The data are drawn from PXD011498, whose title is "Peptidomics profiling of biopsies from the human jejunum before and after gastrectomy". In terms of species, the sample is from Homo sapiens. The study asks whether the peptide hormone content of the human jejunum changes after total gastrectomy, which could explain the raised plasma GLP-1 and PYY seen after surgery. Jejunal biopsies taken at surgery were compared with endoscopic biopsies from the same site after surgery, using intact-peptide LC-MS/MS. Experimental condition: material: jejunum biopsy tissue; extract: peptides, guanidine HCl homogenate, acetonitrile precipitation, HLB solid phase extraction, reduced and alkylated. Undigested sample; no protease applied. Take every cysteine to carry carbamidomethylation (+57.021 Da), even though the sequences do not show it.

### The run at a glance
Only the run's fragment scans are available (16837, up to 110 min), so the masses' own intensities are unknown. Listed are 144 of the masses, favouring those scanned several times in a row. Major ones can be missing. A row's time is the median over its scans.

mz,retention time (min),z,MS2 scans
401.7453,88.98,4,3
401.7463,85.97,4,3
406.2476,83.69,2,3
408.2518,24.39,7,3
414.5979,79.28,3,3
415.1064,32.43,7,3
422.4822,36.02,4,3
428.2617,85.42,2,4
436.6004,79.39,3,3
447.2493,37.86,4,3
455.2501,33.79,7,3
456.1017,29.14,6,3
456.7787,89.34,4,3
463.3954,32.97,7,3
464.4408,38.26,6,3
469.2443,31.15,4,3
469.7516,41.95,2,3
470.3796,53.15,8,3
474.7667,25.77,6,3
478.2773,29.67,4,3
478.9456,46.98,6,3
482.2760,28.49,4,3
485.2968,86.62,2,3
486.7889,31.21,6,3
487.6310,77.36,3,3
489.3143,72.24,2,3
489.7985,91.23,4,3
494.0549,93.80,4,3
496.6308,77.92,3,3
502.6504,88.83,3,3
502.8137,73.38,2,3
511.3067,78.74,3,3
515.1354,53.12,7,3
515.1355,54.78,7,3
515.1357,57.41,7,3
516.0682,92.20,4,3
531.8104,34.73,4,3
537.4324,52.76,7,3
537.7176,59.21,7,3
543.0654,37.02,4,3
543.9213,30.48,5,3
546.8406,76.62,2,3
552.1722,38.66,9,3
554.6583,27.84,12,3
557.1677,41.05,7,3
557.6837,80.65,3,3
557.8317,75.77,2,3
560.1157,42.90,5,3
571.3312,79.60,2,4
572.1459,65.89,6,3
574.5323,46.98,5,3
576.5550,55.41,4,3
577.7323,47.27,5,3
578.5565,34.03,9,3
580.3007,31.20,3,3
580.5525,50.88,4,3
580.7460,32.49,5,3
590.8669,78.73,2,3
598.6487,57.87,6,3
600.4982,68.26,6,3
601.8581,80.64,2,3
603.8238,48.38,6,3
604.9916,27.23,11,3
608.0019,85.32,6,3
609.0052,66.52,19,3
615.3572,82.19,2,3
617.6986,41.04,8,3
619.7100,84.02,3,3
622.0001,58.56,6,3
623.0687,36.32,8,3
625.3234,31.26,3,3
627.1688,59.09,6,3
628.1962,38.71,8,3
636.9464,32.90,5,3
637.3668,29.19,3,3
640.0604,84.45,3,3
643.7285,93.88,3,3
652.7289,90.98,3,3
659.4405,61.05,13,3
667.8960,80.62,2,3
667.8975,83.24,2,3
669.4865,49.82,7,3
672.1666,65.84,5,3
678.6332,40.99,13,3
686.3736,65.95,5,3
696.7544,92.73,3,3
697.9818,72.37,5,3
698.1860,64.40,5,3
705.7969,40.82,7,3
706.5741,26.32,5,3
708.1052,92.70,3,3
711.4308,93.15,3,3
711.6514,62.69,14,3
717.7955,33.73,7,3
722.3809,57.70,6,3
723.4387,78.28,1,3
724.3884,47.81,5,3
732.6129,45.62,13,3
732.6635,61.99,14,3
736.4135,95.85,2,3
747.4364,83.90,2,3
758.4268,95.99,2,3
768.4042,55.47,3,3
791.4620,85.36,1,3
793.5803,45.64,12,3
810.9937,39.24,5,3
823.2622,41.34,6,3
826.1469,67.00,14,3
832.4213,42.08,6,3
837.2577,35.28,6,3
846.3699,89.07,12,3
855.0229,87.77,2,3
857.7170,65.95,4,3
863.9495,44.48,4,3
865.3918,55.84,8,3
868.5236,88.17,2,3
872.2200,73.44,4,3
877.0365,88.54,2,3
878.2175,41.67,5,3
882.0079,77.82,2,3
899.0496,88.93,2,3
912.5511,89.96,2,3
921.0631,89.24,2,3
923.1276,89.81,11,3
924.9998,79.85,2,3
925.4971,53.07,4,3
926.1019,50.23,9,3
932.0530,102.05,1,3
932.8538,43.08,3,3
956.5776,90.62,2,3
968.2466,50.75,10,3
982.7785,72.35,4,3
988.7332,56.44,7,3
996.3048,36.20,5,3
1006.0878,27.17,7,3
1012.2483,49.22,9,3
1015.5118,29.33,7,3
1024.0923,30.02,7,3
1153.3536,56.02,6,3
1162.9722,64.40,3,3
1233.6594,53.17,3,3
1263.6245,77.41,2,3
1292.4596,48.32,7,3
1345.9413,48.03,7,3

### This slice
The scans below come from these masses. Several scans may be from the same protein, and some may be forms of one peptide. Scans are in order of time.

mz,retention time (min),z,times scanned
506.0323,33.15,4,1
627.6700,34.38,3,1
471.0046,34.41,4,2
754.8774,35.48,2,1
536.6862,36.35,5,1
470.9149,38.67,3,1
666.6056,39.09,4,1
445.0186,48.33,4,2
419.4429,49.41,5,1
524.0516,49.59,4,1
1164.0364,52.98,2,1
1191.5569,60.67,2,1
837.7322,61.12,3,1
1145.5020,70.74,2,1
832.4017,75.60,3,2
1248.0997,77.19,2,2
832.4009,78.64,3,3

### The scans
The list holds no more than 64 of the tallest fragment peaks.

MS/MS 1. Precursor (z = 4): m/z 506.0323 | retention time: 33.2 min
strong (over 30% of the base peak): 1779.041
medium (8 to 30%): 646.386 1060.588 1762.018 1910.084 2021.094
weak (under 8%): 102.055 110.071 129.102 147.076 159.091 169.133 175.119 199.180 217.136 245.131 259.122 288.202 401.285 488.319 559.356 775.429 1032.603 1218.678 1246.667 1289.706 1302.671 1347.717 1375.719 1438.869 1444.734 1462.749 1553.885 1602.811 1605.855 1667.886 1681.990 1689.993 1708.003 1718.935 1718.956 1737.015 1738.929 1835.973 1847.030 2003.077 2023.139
Labelled peaks:
175.119: y1+
288.202: y2+
401.285: y3+
488.319: y4+
559.356: y5+
646.386: y6+
775.429: y7+
1605.855: y13+
1718.935: y14+
1847.030: y15+
1060.588: b9+
1246.667: b10+
1375.719: b11+
1462.749: b12+
1444.734: b12-H2O+
1602.811: b14-H2O+
147.076: a2+
1032.603: a9+
1218.678: a10+
1347.717: a11+
2021.094: prec+
102.055: immonium E
110.071: immonium H
159.091: immonium W
Putative IDs:
- SSKITHRIHWESASLLR, almost certain
Source protein: Complement C3 (C3, P01024)

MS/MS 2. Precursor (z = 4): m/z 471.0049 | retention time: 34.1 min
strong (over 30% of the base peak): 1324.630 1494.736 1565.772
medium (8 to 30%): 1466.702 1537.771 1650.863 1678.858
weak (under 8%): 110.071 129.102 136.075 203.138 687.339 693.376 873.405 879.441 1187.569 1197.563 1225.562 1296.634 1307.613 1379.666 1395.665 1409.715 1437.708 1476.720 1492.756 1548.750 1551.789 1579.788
Labelled peaks:
203.138: y2+
687.339: b6+
873.405: b8+
1187.569: b11+
1324.630: b12+
1437.708: b13+
1494.736: b14+
1565.772: b15+
1678.858: b16+
1307.613: b12-NH3+
1476.720: b14-H2O+
1548.750: b15-NH3+
1296.634: a12+
1409.715: a13+
1537.771: a15+
1650.863: a16+
110.071: immonium H
Putative IDs:
- VSQRTDGESRAHLGALLA, highly likely
Source protein: Cholecystokinin (CCK, P06307)

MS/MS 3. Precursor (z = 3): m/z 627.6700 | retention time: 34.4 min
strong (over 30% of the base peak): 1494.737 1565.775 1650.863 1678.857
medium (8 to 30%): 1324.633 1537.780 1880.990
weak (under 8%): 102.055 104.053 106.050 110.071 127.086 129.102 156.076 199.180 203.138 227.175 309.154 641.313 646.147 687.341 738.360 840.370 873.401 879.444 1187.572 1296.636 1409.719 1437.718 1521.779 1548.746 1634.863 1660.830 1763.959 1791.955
Same neutral mass as scan 2, in a different charge state and at about the same time. The peaks in common include that scan's b8+, b11+, b12+, b13+, b14+, b15+, b16+ and y2+.
Labelled peaks:
203.138: y2+
687.341: b6+
873.401: b8+
1187.572: b11+
1324.633: b12+
1437.718: b13+
1494.737: b14+
1565.775: b15+
1678.857: b16+
1791.955: b17+
1548.746: b15-NH3+
1296.636: a12+
1409.719: a13+
1537.780: a15+
1650.863: a16+
1880.990: prec+
199.180: int(LL-CO)
227.175: int(LL)
102.055: immonium E
110.071: immonium H
Putative IDs:
- VSQRTDGESRAHLGALLA, almost certain
Source protein: Cholecystokinin (CCK, P06307)

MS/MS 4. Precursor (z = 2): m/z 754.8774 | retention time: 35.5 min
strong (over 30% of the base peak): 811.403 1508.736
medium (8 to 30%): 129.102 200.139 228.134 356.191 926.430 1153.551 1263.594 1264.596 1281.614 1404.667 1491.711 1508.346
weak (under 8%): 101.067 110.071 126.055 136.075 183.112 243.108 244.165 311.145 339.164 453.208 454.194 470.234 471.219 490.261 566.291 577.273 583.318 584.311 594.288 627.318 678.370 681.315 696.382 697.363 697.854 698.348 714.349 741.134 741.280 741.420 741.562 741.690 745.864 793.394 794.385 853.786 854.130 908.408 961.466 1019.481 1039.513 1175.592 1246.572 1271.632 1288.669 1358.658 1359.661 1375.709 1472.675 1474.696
Labelled peaks:
490.261: y4+
627.318: y5+
714.349: y6+
811.403: y7+
926.430: y8+
1039.513: y9+
1153.551: y10+
1281.614: y11+
697.854: y12++
228.134: b2+
356.191: b3+
470.234: b4+
583.318: b5+
698.348: b6+
1019.481: b9+
1175.592: b10+
1288.669: b11+
1375.709: b12+
793.394: y7-H2O+
1263.594: y11-H2O+
1264.596: y11-NH3+
339.164: b3-NH3+
453.208: b4-NH3+
566.291: b5-NH3+
681.315: b6-NH3+
200.139: a2+
745.864: prec-H2O++
1508.736: prec+
243.108: int(QN)
471.219: int(QNLD)
678.370: int(PSHRIS)
110.071: immonium H
Putative IDs:
- NLQNLDPSHRISD, almost certain
Source protein: Cholecystokinin (CCK, P06307)

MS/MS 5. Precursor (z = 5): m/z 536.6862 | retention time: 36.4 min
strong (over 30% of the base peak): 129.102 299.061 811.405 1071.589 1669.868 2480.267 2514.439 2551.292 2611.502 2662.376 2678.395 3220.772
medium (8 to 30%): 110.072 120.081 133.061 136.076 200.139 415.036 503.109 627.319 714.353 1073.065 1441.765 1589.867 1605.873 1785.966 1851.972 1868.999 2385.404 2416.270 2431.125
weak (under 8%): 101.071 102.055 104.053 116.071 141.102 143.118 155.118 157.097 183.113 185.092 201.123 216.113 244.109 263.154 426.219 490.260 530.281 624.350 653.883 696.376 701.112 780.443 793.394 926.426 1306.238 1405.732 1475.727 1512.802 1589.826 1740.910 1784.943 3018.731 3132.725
Compared with scan 4, the neutral mass is about 1170.65 Da heavier. Recurring here: that scan's y4+, y5+, y6+, y7+ and y8+. Moved by the same mass: scan 4's b6+ to 1868.999 (b17+ here).
Labelled peaks:
490.260: y4+
627.319: y5+
714.353: y6+
811.405: y7+
926.426: y8+
2480.267: y22+
2551.292: y23+
200.139: b2+
1868.999: b17+
793.394: y7-H2O+
2416.270: y22-CH4SO+
183.113: b2-NH3+
1851.972: b17-NH3+
101.071: immonium Q
104.053: immonium M
110.072: immonium H
Putative IDs:
- KAPSGRM[Oxidation]SIVKNLQNLDPSHRISD, highly likely
Source protein: Cholecystokinin (CCK, P06307)

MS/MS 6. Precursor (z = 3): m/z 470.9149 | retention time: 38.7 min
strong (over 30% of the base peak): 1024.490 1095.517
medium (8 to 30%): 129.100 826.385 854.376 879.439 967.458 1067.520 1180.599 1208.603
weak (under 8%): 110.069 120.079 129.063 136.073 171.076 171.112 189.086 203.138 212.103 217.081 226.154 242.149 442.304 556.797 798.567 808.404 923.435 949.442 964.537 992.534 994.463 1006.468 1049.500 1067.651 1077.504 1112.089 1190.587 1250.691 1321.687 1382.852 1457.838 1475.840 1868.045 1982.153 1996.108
Against scan 3, this peptide measures about 470.27 Da lighter. The peaks in common include that scan's y2+. Moved by the same mass: that scan's b6+ to 217.081 (b2+ here), b12+ to 854.376 (b8+ here), b13+ to 967.458 (b9+ here), b15+ to 1095.517 (b11+ here), b16+ to 1208.603 (b12+ here).
Labelled peaks:
203.138: y2+
217.081: b2+
854.376: b8+
967.458: b9+
1095.517: b11+
1208.603: b12+
1321.687: b13+
949.442: b9-H2O+
1006.468: b10-H2O+
1077.504: b11-H2O+
1190.587: b12-H2O+
189.086: a2+
826.385: a8+
1067.520: a11+
1180.599: a12+
171.112: int(LG)
242.149: int(LGA)
110.069: immonium H
Putative IDs:
- TDGESRAHLGALLA, almost certain
Source protein: Cholecystokinin (CCK, P06307)

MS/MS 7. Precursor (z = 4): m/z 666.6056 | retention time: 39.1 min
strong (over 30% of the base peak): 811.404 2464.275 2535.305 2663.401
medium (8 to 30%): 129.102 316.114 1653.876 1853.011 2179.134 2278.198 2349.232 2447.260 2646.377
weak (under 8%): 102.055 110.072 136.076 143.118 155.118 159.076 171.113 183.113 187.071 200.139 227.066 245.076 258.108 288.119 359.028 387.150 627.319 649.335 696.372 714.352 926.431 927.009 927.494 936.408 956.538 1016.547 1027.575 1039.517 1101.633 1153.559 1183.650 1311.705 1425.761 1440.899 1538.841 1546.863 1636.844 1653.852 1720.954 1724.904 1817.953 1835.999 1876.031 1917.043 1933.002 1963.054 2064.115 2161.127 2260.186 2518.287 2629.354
Relative to scan 5, the neutral mass is about 16.00 Da lighter. Recurring here: scan 5's b2+, y5+, y6+, y7+ and y8+. Shifted by that mass: that scan's b17+ to 1853.011, y22+ to 2464.275, y23+ to 2535.305.
Labelled peaks:
627.319: y5+
714.352: y6+
811.404: y7+
926.431: y8+
1039.517: y9+
1153.559: y10+
1636.844: y14+
2464.275: y22+
2535.305: y23+
200.139: b2+
1027.575: b10+
1853.011: b17+
927.009: b17++
2349.232: y21-H2O+
2447.260: y22-NH3+
2518.287: y23-NH3+
183.113: b2-NH3+
1720.954: b16-NH3+
1835.999: b17-NH3+
2663.401: prec+
110.072: immonium H
Putative IDs:
- KAPSGRMSIVKNLQNLDPSHRISD, highly likely
Source protein: Cholecystokinin (CCK, P06307)

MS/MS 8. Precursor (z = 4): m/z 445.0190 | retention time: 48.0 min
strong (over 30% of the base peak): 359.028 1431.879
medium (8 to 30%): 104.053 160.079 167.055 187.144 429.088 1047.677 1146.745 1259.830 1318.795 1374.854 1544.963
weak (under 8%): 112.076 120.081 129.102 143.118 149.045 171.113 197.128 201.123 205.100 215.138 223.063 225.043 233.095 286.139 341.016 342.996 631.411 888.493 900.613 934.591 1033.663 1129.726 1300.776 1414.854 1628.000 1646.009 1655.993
Labelled peaks:
900.613: y7+
1047.677: y8+
1146.745: y9+
1259.830: y10+
1374.854: y11+
1431.879: y12+
1544.963: y13+
1646.009: y14+
233.095: b2+
1129.726: y9-NH3+
1414.854: y12-NH3+
1628.000: y14-H2O+
205.100: a2+
143.118: int(LG-CO)
171.113: int(LG)
187.144: int(TL-CO)
197.128: int(TL-H2O)
201.123: int(IS)
215.138: int(TL)
286.139: int(LGD)
104.053: immonium M
120.081: immonium F
Putative IDs:
- MTLGDIVFKRISKRI, almost certain
Source protein: Fatty acid-binding protein, liver (FABP1, P07148)

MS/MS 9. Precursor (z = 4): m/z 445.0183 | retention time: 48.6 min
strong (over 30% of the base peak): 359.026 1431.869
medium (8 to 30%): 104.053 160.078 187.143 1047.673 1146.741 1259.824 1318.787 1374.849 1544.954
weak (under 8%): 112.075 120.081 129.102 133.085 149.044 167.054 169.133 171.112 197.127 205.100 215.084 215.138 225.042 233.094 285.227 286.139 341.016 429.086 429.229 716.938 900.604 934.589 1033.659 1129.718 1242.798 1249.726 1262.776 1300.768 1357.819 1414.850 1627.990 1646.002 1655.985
The same precursor as scan 8. Shared peaks include that scan's y7+, y8+, y9+, y10+, y11+, y12+, y13+ and y14+.
Labelled peaks:
900.604: y7+
1047.673: y8+
1146.741: y9+
1259.824: y10+
1374.849: y11+
1431.869: y12+
1544.954: y13+
1646.002: y14+
233.094: b2+
1129.718: y9-NH3+
1242.798: y10-NH3+
1357.819: y11-NH3+
1414.850: y12-NH3+
1627.990: y14-H2O+
215.084: b2-H2O+
205.100: a2+
171.112: int(LG)
187.143: int(TL-CO)
197.127: int(TL-H2O)
215.138: int(TL)
286.139: int(LGD)
104.053: immonium M
120.081: immonium F
Putative IDs:
- MTLGDIVFKRISKRI, almost certain
Source protein: Fatty acid-binding protein, liver (FABP1, P07148)

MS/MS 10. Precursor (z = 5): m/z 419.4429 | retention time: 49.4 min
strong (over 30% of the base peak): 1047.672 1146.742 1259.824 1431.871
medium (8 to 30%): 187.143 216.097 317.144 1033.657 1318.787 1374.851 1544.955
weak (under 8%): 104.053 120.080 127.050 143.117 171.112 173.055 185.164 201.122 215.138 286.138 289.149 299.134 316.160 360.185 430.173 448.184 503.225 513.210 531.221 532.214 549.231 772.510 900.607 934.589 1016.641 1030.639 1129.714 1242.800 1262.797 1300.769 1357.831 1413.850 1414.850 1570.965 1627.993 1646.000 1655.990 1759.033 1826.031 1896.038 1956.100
Compared with scan 8, this peptide measures about 316.13 Da heavier. Recurring here: that scan's y7+, y8+, y9+, y10+, y11+, y12+, y13+ and y14+. Moved by the same mass: that scan's b2+ to 549.231 (b5+ here).
Labelled peaks:
772.510: y6+
900.607: y7+
1047.672: y8+
1146.742: y9+
1259.824: y10+
1374.851: y11+
1431.871: y12+
1544.955: y13+
1646.000: y14+
216.097: b2+
317.144: b3+
448.184: b4+
549.231: b5+
1030.639: y8-NH3+
1129.714: y9-NH3+
1242.800: y10-NH3+
1357.831: y11-NH3+
1413.850: y12-H2O+
1414.850: y12-NH3+
1627.993: y14-H2O+
1759.033: y15-H2O+
299.134: b3-H2O+
430.173: b4-H2O+
531.221: b5-H2O+
289.149: a3+
143.117: int(LG-CO)
171.112: int(LG)
173.055: int(GD)
187.143: int(TL-CO)
201.122: int(IS)
215.138: int(TL)
286.138: int(LGD)
104.053: immonium M
120.080: immonium F
Putative IDs:
- TNTMTLGDIVFKRISKRI, almost certain
Source protein: Fatty acid-binding protein, liver (FABP1, P07148)

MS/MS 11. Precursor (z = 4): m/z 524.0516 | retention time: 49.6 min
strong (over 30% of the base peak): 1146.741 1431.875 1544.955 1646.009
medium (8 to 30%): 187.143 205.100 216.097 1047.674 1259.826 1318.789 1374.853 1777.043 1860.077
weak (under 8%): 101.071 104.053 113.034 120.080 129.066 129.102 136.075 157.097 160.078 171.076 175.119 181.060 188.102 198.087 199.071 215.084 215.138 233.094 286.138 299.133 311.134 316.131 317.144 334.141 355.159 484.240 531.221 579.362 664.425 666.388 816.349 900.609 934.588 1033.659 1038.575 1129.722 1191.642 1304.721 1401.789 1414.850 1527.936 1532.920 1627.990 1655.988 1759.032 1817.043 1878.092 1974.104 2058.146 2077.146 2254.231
The same neutral mass as scan 10, in a different charge state and at about the same time. Recurring here: scan 10's y7+, y8+, y9+, y10+, y11+, y12+, y13+ and y14+.
Labelled peaks:
900.609: y7+
1047.674: y8+
1146.741: y9+
1259.826: y10+
1374.853: y11+
1431.875: y12+
1544.955: y13+
1646.009: y14+
1777.043: y15+
1878.092: y16+
216.097: b2+
317.144: b3+
1129.722: y9-NH3+
1414.850: y12-NH3+
1527.936: y13-NH3+
1627.990: y14-H2O+
1759.032: y15-H2O+
1860.077: y16-H2O+
198.087: b2-H2O+
199.071: b2-NH3+
299.133: b3-H2O+
531.221: b5-H2O+
816.349: b8-H2O+
188.102: a2+
187.143: int(TL-CO)
205.100: int(TM-CO)
215.084: int(TM-H2O)
215.138: int(TL)
233.094: int(TM)
286.138: int(LGD)
316.131: int(TMT-H2O)
334.141: int(TMT)
104.053: immonium M
120.080: immonium F
Putative IDs:
- TNTMTLGDIVFKRISKRI, almost certain
Source protein: Fatty acid-binding protein, liver (FABP1, P07148)

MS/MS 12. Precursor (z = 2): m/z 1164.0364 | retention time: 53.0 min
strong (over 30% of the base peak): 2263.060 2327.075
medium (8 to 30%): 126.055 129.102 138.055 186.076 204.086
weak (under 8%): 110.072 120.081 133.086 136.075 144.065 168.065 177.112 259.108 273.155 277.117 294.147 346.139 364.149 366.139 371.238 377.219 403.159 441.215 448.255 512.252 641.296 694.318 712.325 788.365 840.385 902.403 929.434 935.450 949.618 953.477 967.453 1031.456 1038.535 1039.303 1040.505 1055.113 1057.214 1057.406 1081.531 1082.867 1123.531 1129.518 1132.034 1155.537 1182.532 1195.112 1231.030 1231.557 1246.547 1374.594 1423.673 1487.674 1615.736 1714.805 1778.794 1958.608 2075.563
Labelled peaks:
294.147: y2+
441.215: y3+
512.252: y4+
641.296: y5+
788.365: y6+
902.403: y7+
1031.456: y8+
1246.547: y10+
1374.594: y11+
1487.674: y12+
1615.736: y13+
1778.794: y14+
277.117: b2+
364.149: b3+
712.325: b6+
840.385: b7+
953.477: b8+
1081.531: b9+
129.102: y1-H2O+
377.219: y3-CH4SO+
448.255: y4-CH4SO+
967.453: y8-CH4SO+
1182.532: y10-CH4SO+
1423.673: y12-CH4SO+
1714.805: y14-CH4SO+
259.108: b2-H2O+
346.139: b3-H2O+
403.159: b4-H2O+
694.318: b6-H2O+
935.450: b8-H2O+
1132.034: prec-CH4SO++
273.155: int(SGK)
120.081: immonium F
136.075: immonium Y
Putative IDs:
- [Acetyl]-SFSGKYQLQSQENFEAFM[Oxidation]K, almost certain
Source protein: Fatty acid-binding protein, liver (FABP1, P07148)

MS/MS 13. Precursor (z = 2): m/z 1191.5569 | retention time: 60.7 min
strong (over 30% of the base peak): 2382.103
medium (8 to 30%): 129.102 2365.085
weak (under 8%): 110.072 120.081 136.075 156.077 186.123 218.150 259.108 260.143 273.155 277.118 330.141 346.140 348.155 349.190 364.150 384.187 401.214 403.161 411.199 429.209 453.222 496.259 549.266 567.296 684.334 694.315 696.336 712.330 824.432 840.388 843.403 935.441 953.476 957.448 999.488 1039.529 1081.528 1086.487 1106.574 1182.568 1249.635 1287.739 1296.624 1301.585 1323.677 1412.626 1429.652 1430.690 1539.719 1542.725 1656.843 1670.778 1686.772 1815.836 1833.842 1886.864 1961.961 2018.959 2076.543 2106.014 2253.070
Compared with scan 12, the neutral mass is about 55.04 Da heavier. The peaks in common include that scan's b2+, b3+, b6+, b7+, b8+ and b9+. Moved by the same mass: scan 12's y2+ to 349.190 (y3+ here), y3+ to 496.259 (y4+ here), y4+ to 567.296 (y5+ here), y5+ to 696.336 (y6+ here), y6+ to 843.403 (y7+ here).
Labelled peaks:
218.150: y2+
349.190: y3+
496.259: y4+
567.296: y5+
696.336: y6+
843.403: y7+
957.448: y8+
1086.487: y9+
1301.585: y11+
1429.652: y12+
1542.725: y13+
1670.778: y14+
1833.842: y15+
1961.961: y16+
2018.959: y17+
2106.014: y18+
2253.070: y19+
277.118: b2+
364.150: b3+
549.266: b5+
712.330: b6+
840.388: b7+
953.476: b8+
1081.528: b9+
1296.624: b11+
1539.719: b13+
1686.772: b14+
1815.836: b15+
1886.864: b16+
1412.626: y12-NH3+
259.108: b2-H2O+
346.140: b3-H2O+
403.161: b4-H2O+
694.315: b6-H2O+
684.334: a6+
1182.568: prec-H2O++
2382.103: prec+
273.155: int(SGK)
348.155: int(FEA)
120.081: immonium F
136.075: immonium Y
Putative IDs:
- [Acetyl]-SFSGKYQLQSQENFEAFMKA, almost certain
Source protein: Fatty acid-binding protein, liver (FABP1, P07148)

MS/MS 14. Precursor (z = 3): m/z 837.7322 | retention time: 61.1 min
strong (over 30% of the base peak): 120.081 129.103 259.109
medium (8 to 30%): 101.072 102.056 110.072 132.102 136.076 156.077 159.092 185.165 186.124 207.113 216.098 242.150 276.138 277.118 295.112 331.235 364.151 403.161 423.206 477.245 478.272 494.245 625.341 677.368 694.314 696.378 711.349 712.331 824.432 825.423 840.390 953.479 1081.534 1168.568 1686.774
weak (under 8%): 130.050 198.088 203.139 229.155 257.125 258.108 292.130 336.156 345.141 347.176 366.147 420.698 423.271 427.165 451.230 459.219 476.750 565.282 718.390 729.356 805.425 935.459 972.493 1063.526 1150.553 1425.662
Against scan 12, this peptide measures about 184.12 Da heavier. Recurring here: scan 12's b2+, b3+, b6+, b7+, b8+ and b9+. Shifted by that mass: scan 12's y2+ to 478.272 (y4+ here), y3+ to 625.341 (y5+ here), y4+ to 696.378 (y6+ here), y5+ to 825.423 (y7+ here), y6+ to 972.493 (y8+ here).
Labelled peaks:
132.102: y1+
203.139: y2+
331.235: y3+
478.272: y4+
625.341: y5+
696.378: y6+
825.423: y7+
972.493: y8+
130.050: b1+
277.118: b2+
364.151: b3+
712.331: b6+
840.390: b7+
420.698: b7++
953.479: b8+
477.245: b8++
1081.534: b9+
1168.568: b10+
1425.662: b12+
1686.774: b14+
259.109: b2-H2O+
403.161: b4-H2O+
694.314: b6-H2O+
935.459: b8-H2O+
1063.526: b9-H2O+
1150.553: b10-H2O+
102.056: a1+
336.156: a3+
186.124: int(GK)
198.088: int(QS-H2O)
216.098: int(QS)
242.150: int(QL)
258.108: int(QE)
276.138: int(M[Oxidation]K)
292.130: int(YQ)
295.112: int(FM[Oxidation])
345.141: int(SQE)
347.176: int(M[Oxidation]KA)
366.147: int(AFM[Oxidation])
423.206: int(FM[Oxidation]K)
494.245: int(AFM[Oxidation]K)
101.072: immonium Q
120.081: immonium F
136.076: immonium Y
Putative IDs:
- [Acetyl]-SFSGKYQLQSQENFEAFM[Oxidation]KAI, almost certain
Source protein: Fatty acid-binding protein, liver (FABP1, P07148)

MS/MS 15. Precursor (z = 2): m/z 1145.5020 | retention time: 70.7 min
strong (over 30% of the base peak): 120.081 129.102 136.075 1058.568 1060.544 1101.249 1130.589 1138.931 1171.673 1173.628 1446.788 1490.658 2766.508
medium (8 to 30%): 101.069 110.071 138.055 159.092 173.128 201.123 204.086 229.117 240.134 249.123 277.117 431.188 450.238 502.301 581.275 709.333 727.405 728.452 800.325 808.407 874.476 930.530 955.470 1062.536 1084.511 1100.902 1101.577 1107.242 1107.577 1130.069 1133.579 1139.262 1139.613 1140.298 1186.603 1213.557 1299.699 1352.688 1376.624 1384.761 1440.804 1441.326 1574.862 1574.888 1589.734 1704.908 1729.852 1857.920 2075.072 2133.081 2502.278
Labelled peaks:
450.238: y4+
581.275: y5+
709.333: y6+
808.407: y7+
955.470: y8+
1084.511: y9+
1213.557: y10+
1376.624: y11+
1490.658: y12+
1589.734: y13+
229.117: b2+
129.102: y1-H2O+
201.123: a2+
101.069: immonium Q
120.081: immonium F
136.075: immonium Y
Putative IDs:
- DIDGDGQVNYEEFVQMMTAK, almost certain
Source protein: Calmodulin-1 (CALM1, P0DP23)

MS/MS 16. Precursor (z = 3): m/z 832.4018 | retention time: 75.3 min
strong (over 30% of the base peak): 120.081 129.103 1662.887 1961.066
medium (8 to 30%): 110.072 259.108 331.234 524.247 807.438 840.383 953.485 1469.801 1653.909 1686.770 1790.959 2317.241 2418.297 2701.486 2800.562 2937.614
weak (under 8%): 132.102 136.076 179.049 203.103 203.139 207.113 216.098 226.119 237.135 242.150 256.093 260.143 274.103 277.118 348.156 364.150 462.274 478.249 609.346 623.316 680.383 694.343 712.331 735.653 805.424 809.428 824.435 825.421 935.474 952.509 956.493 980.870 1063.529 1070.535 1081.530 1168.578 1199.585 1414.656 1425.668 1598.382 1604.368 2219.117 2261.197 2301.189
Against scan 14, this peptide measures about 15.99 Da lighter. Shared peaks include that scan's b8+, b9+, b10+, b12+, b14+, y1+, y2+ and y3+. Shifted by that mass: scan 14's y4+ to 462.274, y5+ to 609.346, y6+ to 680.383, y7+ to 809.428, y8+ to 956.493.
Labelled peaks:
132.102: y1+
203.139: y2+
331.234: y3+
462.274: y4+
609.346: y5+
680.383: y6+
809.428: y7+
956.493: y8+
1070.535: y9+
1199.585: y10+
1414.656: y12+
2219.117: y19+
277.118: b2+
364.150: b3+
712.331: b6+
840.383: b7+
953.485: b8+
1081.530: b9+
1168.578: b10+
1425.668: b12+
1686.770: b14+
259.108: b2-H2O+
348.156: b6-NH3++
935.474: b8-H2O+
1063.529: b9-H2O+
478.249: int(AFMK)
120.081: immonium F
136.076: immonium Y
Putative IDs:
- [Acetyl]-SFSGKYQLQSQENFEAFMKAI, almost certain
Source protein: Fatty acid-binding protein, liver (FABP1, P07148)

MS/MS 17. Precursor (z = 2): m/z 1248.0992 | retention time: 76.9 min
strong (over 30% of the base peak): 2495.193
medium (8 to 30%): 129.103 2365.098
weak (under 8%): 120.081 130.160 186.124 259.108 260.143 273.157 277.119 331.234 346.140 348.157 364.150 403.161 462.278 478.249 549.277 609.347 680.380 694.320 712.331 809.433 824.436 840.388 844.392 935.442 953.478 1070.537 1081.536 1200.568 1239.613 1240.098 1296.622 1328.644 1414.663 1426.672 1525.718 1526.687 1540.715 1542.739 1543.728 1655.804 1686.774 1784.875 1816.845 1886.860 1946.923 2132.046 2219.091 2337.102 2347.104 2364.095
The same neutral mass as scan 16, at another charge, but 2 min later. Recurring here: scan 16's y3+, y4+, y5+, y6+, y7+, y9+, y12+ and y19+.
Labelled peaks:
331.234: y3+
462.278: y4+
609.347: y5+
680.380: y6+
809.433: y7+
1070.537: y9+
1414.663: y12+
1542.739: y13+
1655.804: y14+
1946.923: y16+
2132.046: y18+
2219.091: y19+
277.119: b2+
364.150: b3+
712.331: b6+
840.388: b7+
953.478: b8+
1081.536: b9+
1296.622: b11+
1686.774: b14+
1886.860: b16+
2364.095: b20+
1525.718: y13-NH3+
259.108: b2-H2O+
346.140: b3-H2O+
403.161: b4-H2O+
694.320: b6-H2O+
2347.104: b20-NH3+
2495.193: prec+
273.157: int(SGK)
348.157: int(FEA)
478.249: int(AFMK)
120.081: immonium F
Putative IDs:
- [Acetyl]-SFSGKYQLQSQENFEAFMKAI, almost certain
Source protein: Fatty acid-binding protein, liver (FABP1, P07148)

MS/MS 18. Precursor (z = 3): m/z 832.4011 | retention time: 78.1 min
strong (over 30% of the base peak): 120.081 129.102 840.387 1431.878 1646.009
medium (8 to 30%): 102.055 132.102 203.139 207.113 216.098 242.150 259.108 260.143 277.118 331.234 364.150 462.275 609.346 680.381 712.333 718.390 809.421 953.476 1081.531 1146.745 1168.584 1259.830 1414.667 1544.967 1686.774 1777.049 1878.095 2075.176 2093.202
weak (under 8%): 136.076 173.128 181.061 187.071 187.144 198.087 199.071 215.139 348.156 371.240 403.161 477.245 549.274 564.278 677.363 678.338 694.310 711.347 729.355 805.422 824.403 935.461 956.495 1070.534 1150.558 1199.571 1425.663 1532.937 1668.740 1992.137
The same precursor as scan 16, but 3 min later. Shared peaks include scan 16's y4+, y5+, y6+, y7+, y8+, y9+, y10+ and y12+.
Labelled peaks:
132.102: y1+
203.139: y2+
331.234: y3+
462.275: y4+
609.346: y5+
680.381: y6+
809.421: y7+
956.495: y8+
1070.534: y9+
1199.571: y10+
1414.667: y12+
277.118: b2+
364.150: b3+
549.274: b5+
712.333: b6+
840.387: b7+
953.476: b8+
477.245: b8++
1081.531: b9+
1425.663: b12+
1686.774: b14+
259.108: b2-H2O+
403.161: b4-H2O+
348.156: b6-NH3++
935.461: b8-H2O+
1150.558: b10-H2O+
102.055: a1+
198.087: int(QS-H2O)
216.098: int(QS)
242.150: int(QL)
260.143: int(MK)
120.081: immonium F
136.076: immonium Y
Putative IDs:
- [Acetyl]-SFSGKYQLQSQENFEAFMKAI, almost certain
Source protein: Fatty acid-binding protein, liver (FABP1, P07148)

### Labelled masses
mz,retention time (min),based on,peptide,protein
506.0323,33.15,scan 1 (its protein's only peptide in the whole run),SSKITHRIHWESASLLR,C3 (rests on one peptide)
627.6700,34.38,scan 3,VSQRTDGESRAHLGALLA,CCK
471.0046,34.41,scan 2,VSQRTDGESRAHLGALLA,CCK
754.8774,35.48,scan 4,NLQNLDPSHRISD,CCK
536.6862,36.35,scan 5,KAPSGRM[Oxidation]SIVKNLQNLDPSHRISD,CCK
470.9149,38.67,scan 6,TDGESRAHLGALLA,CCK
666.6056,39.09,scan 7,KAPSGRMSIVKNLQNLDPSHRISD,CCK
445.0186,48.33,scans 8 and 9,MTLGDIVFKRISKRI,FABP1
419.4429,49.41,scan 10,TNTMTLGDIVFKRISKRI,FABP1
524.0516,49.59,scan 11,TNTMTLGDIVFKRISKRI,FABP1
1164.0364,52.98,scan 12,[Acetyl]-SFSGKYQLQSQENFEAFM[Oxidation]K,FABP1
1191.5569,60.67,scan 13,[Acetyl]-SFSGKYQLQSQENFEAFMKA,FABP1
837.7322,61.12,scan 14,[Acetyl]-SFSGKYQLQSQENFEAFM[Oxidation]KAI,FABP1
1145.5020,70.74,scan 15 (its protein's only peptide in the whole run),DIDGDGQVNYEEFVQMMTAK,CALM1 (rests on one peptide)
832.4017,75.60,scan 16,[Acetyl]-SFSGKYQLQSQENFEAFMKAI,FABP1
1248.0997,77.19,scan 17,[Acetyl]-SFSGKYQLQSQENFEAFMKAI,FABP1
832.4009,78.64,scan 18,[Acetyl]-SFSGKYQLQSQENFEAFMKAI,FABP1

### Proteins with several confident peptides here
- Scans 2, 3, 4, 5, 6 and 7: 4 peptides of Cholecystokinin (CCK, P06307). These scans cover residues 46-63 and 71-94 of its 115 residues.
- Scans 8, 9, 10, 11, 12, 13, 14, 16, 17 and 18: 5 peptides of Fatty acid-binding protein, liver (FABP1, P07148). These scans cover residues 2-22 and 110-127 of its 127 residues.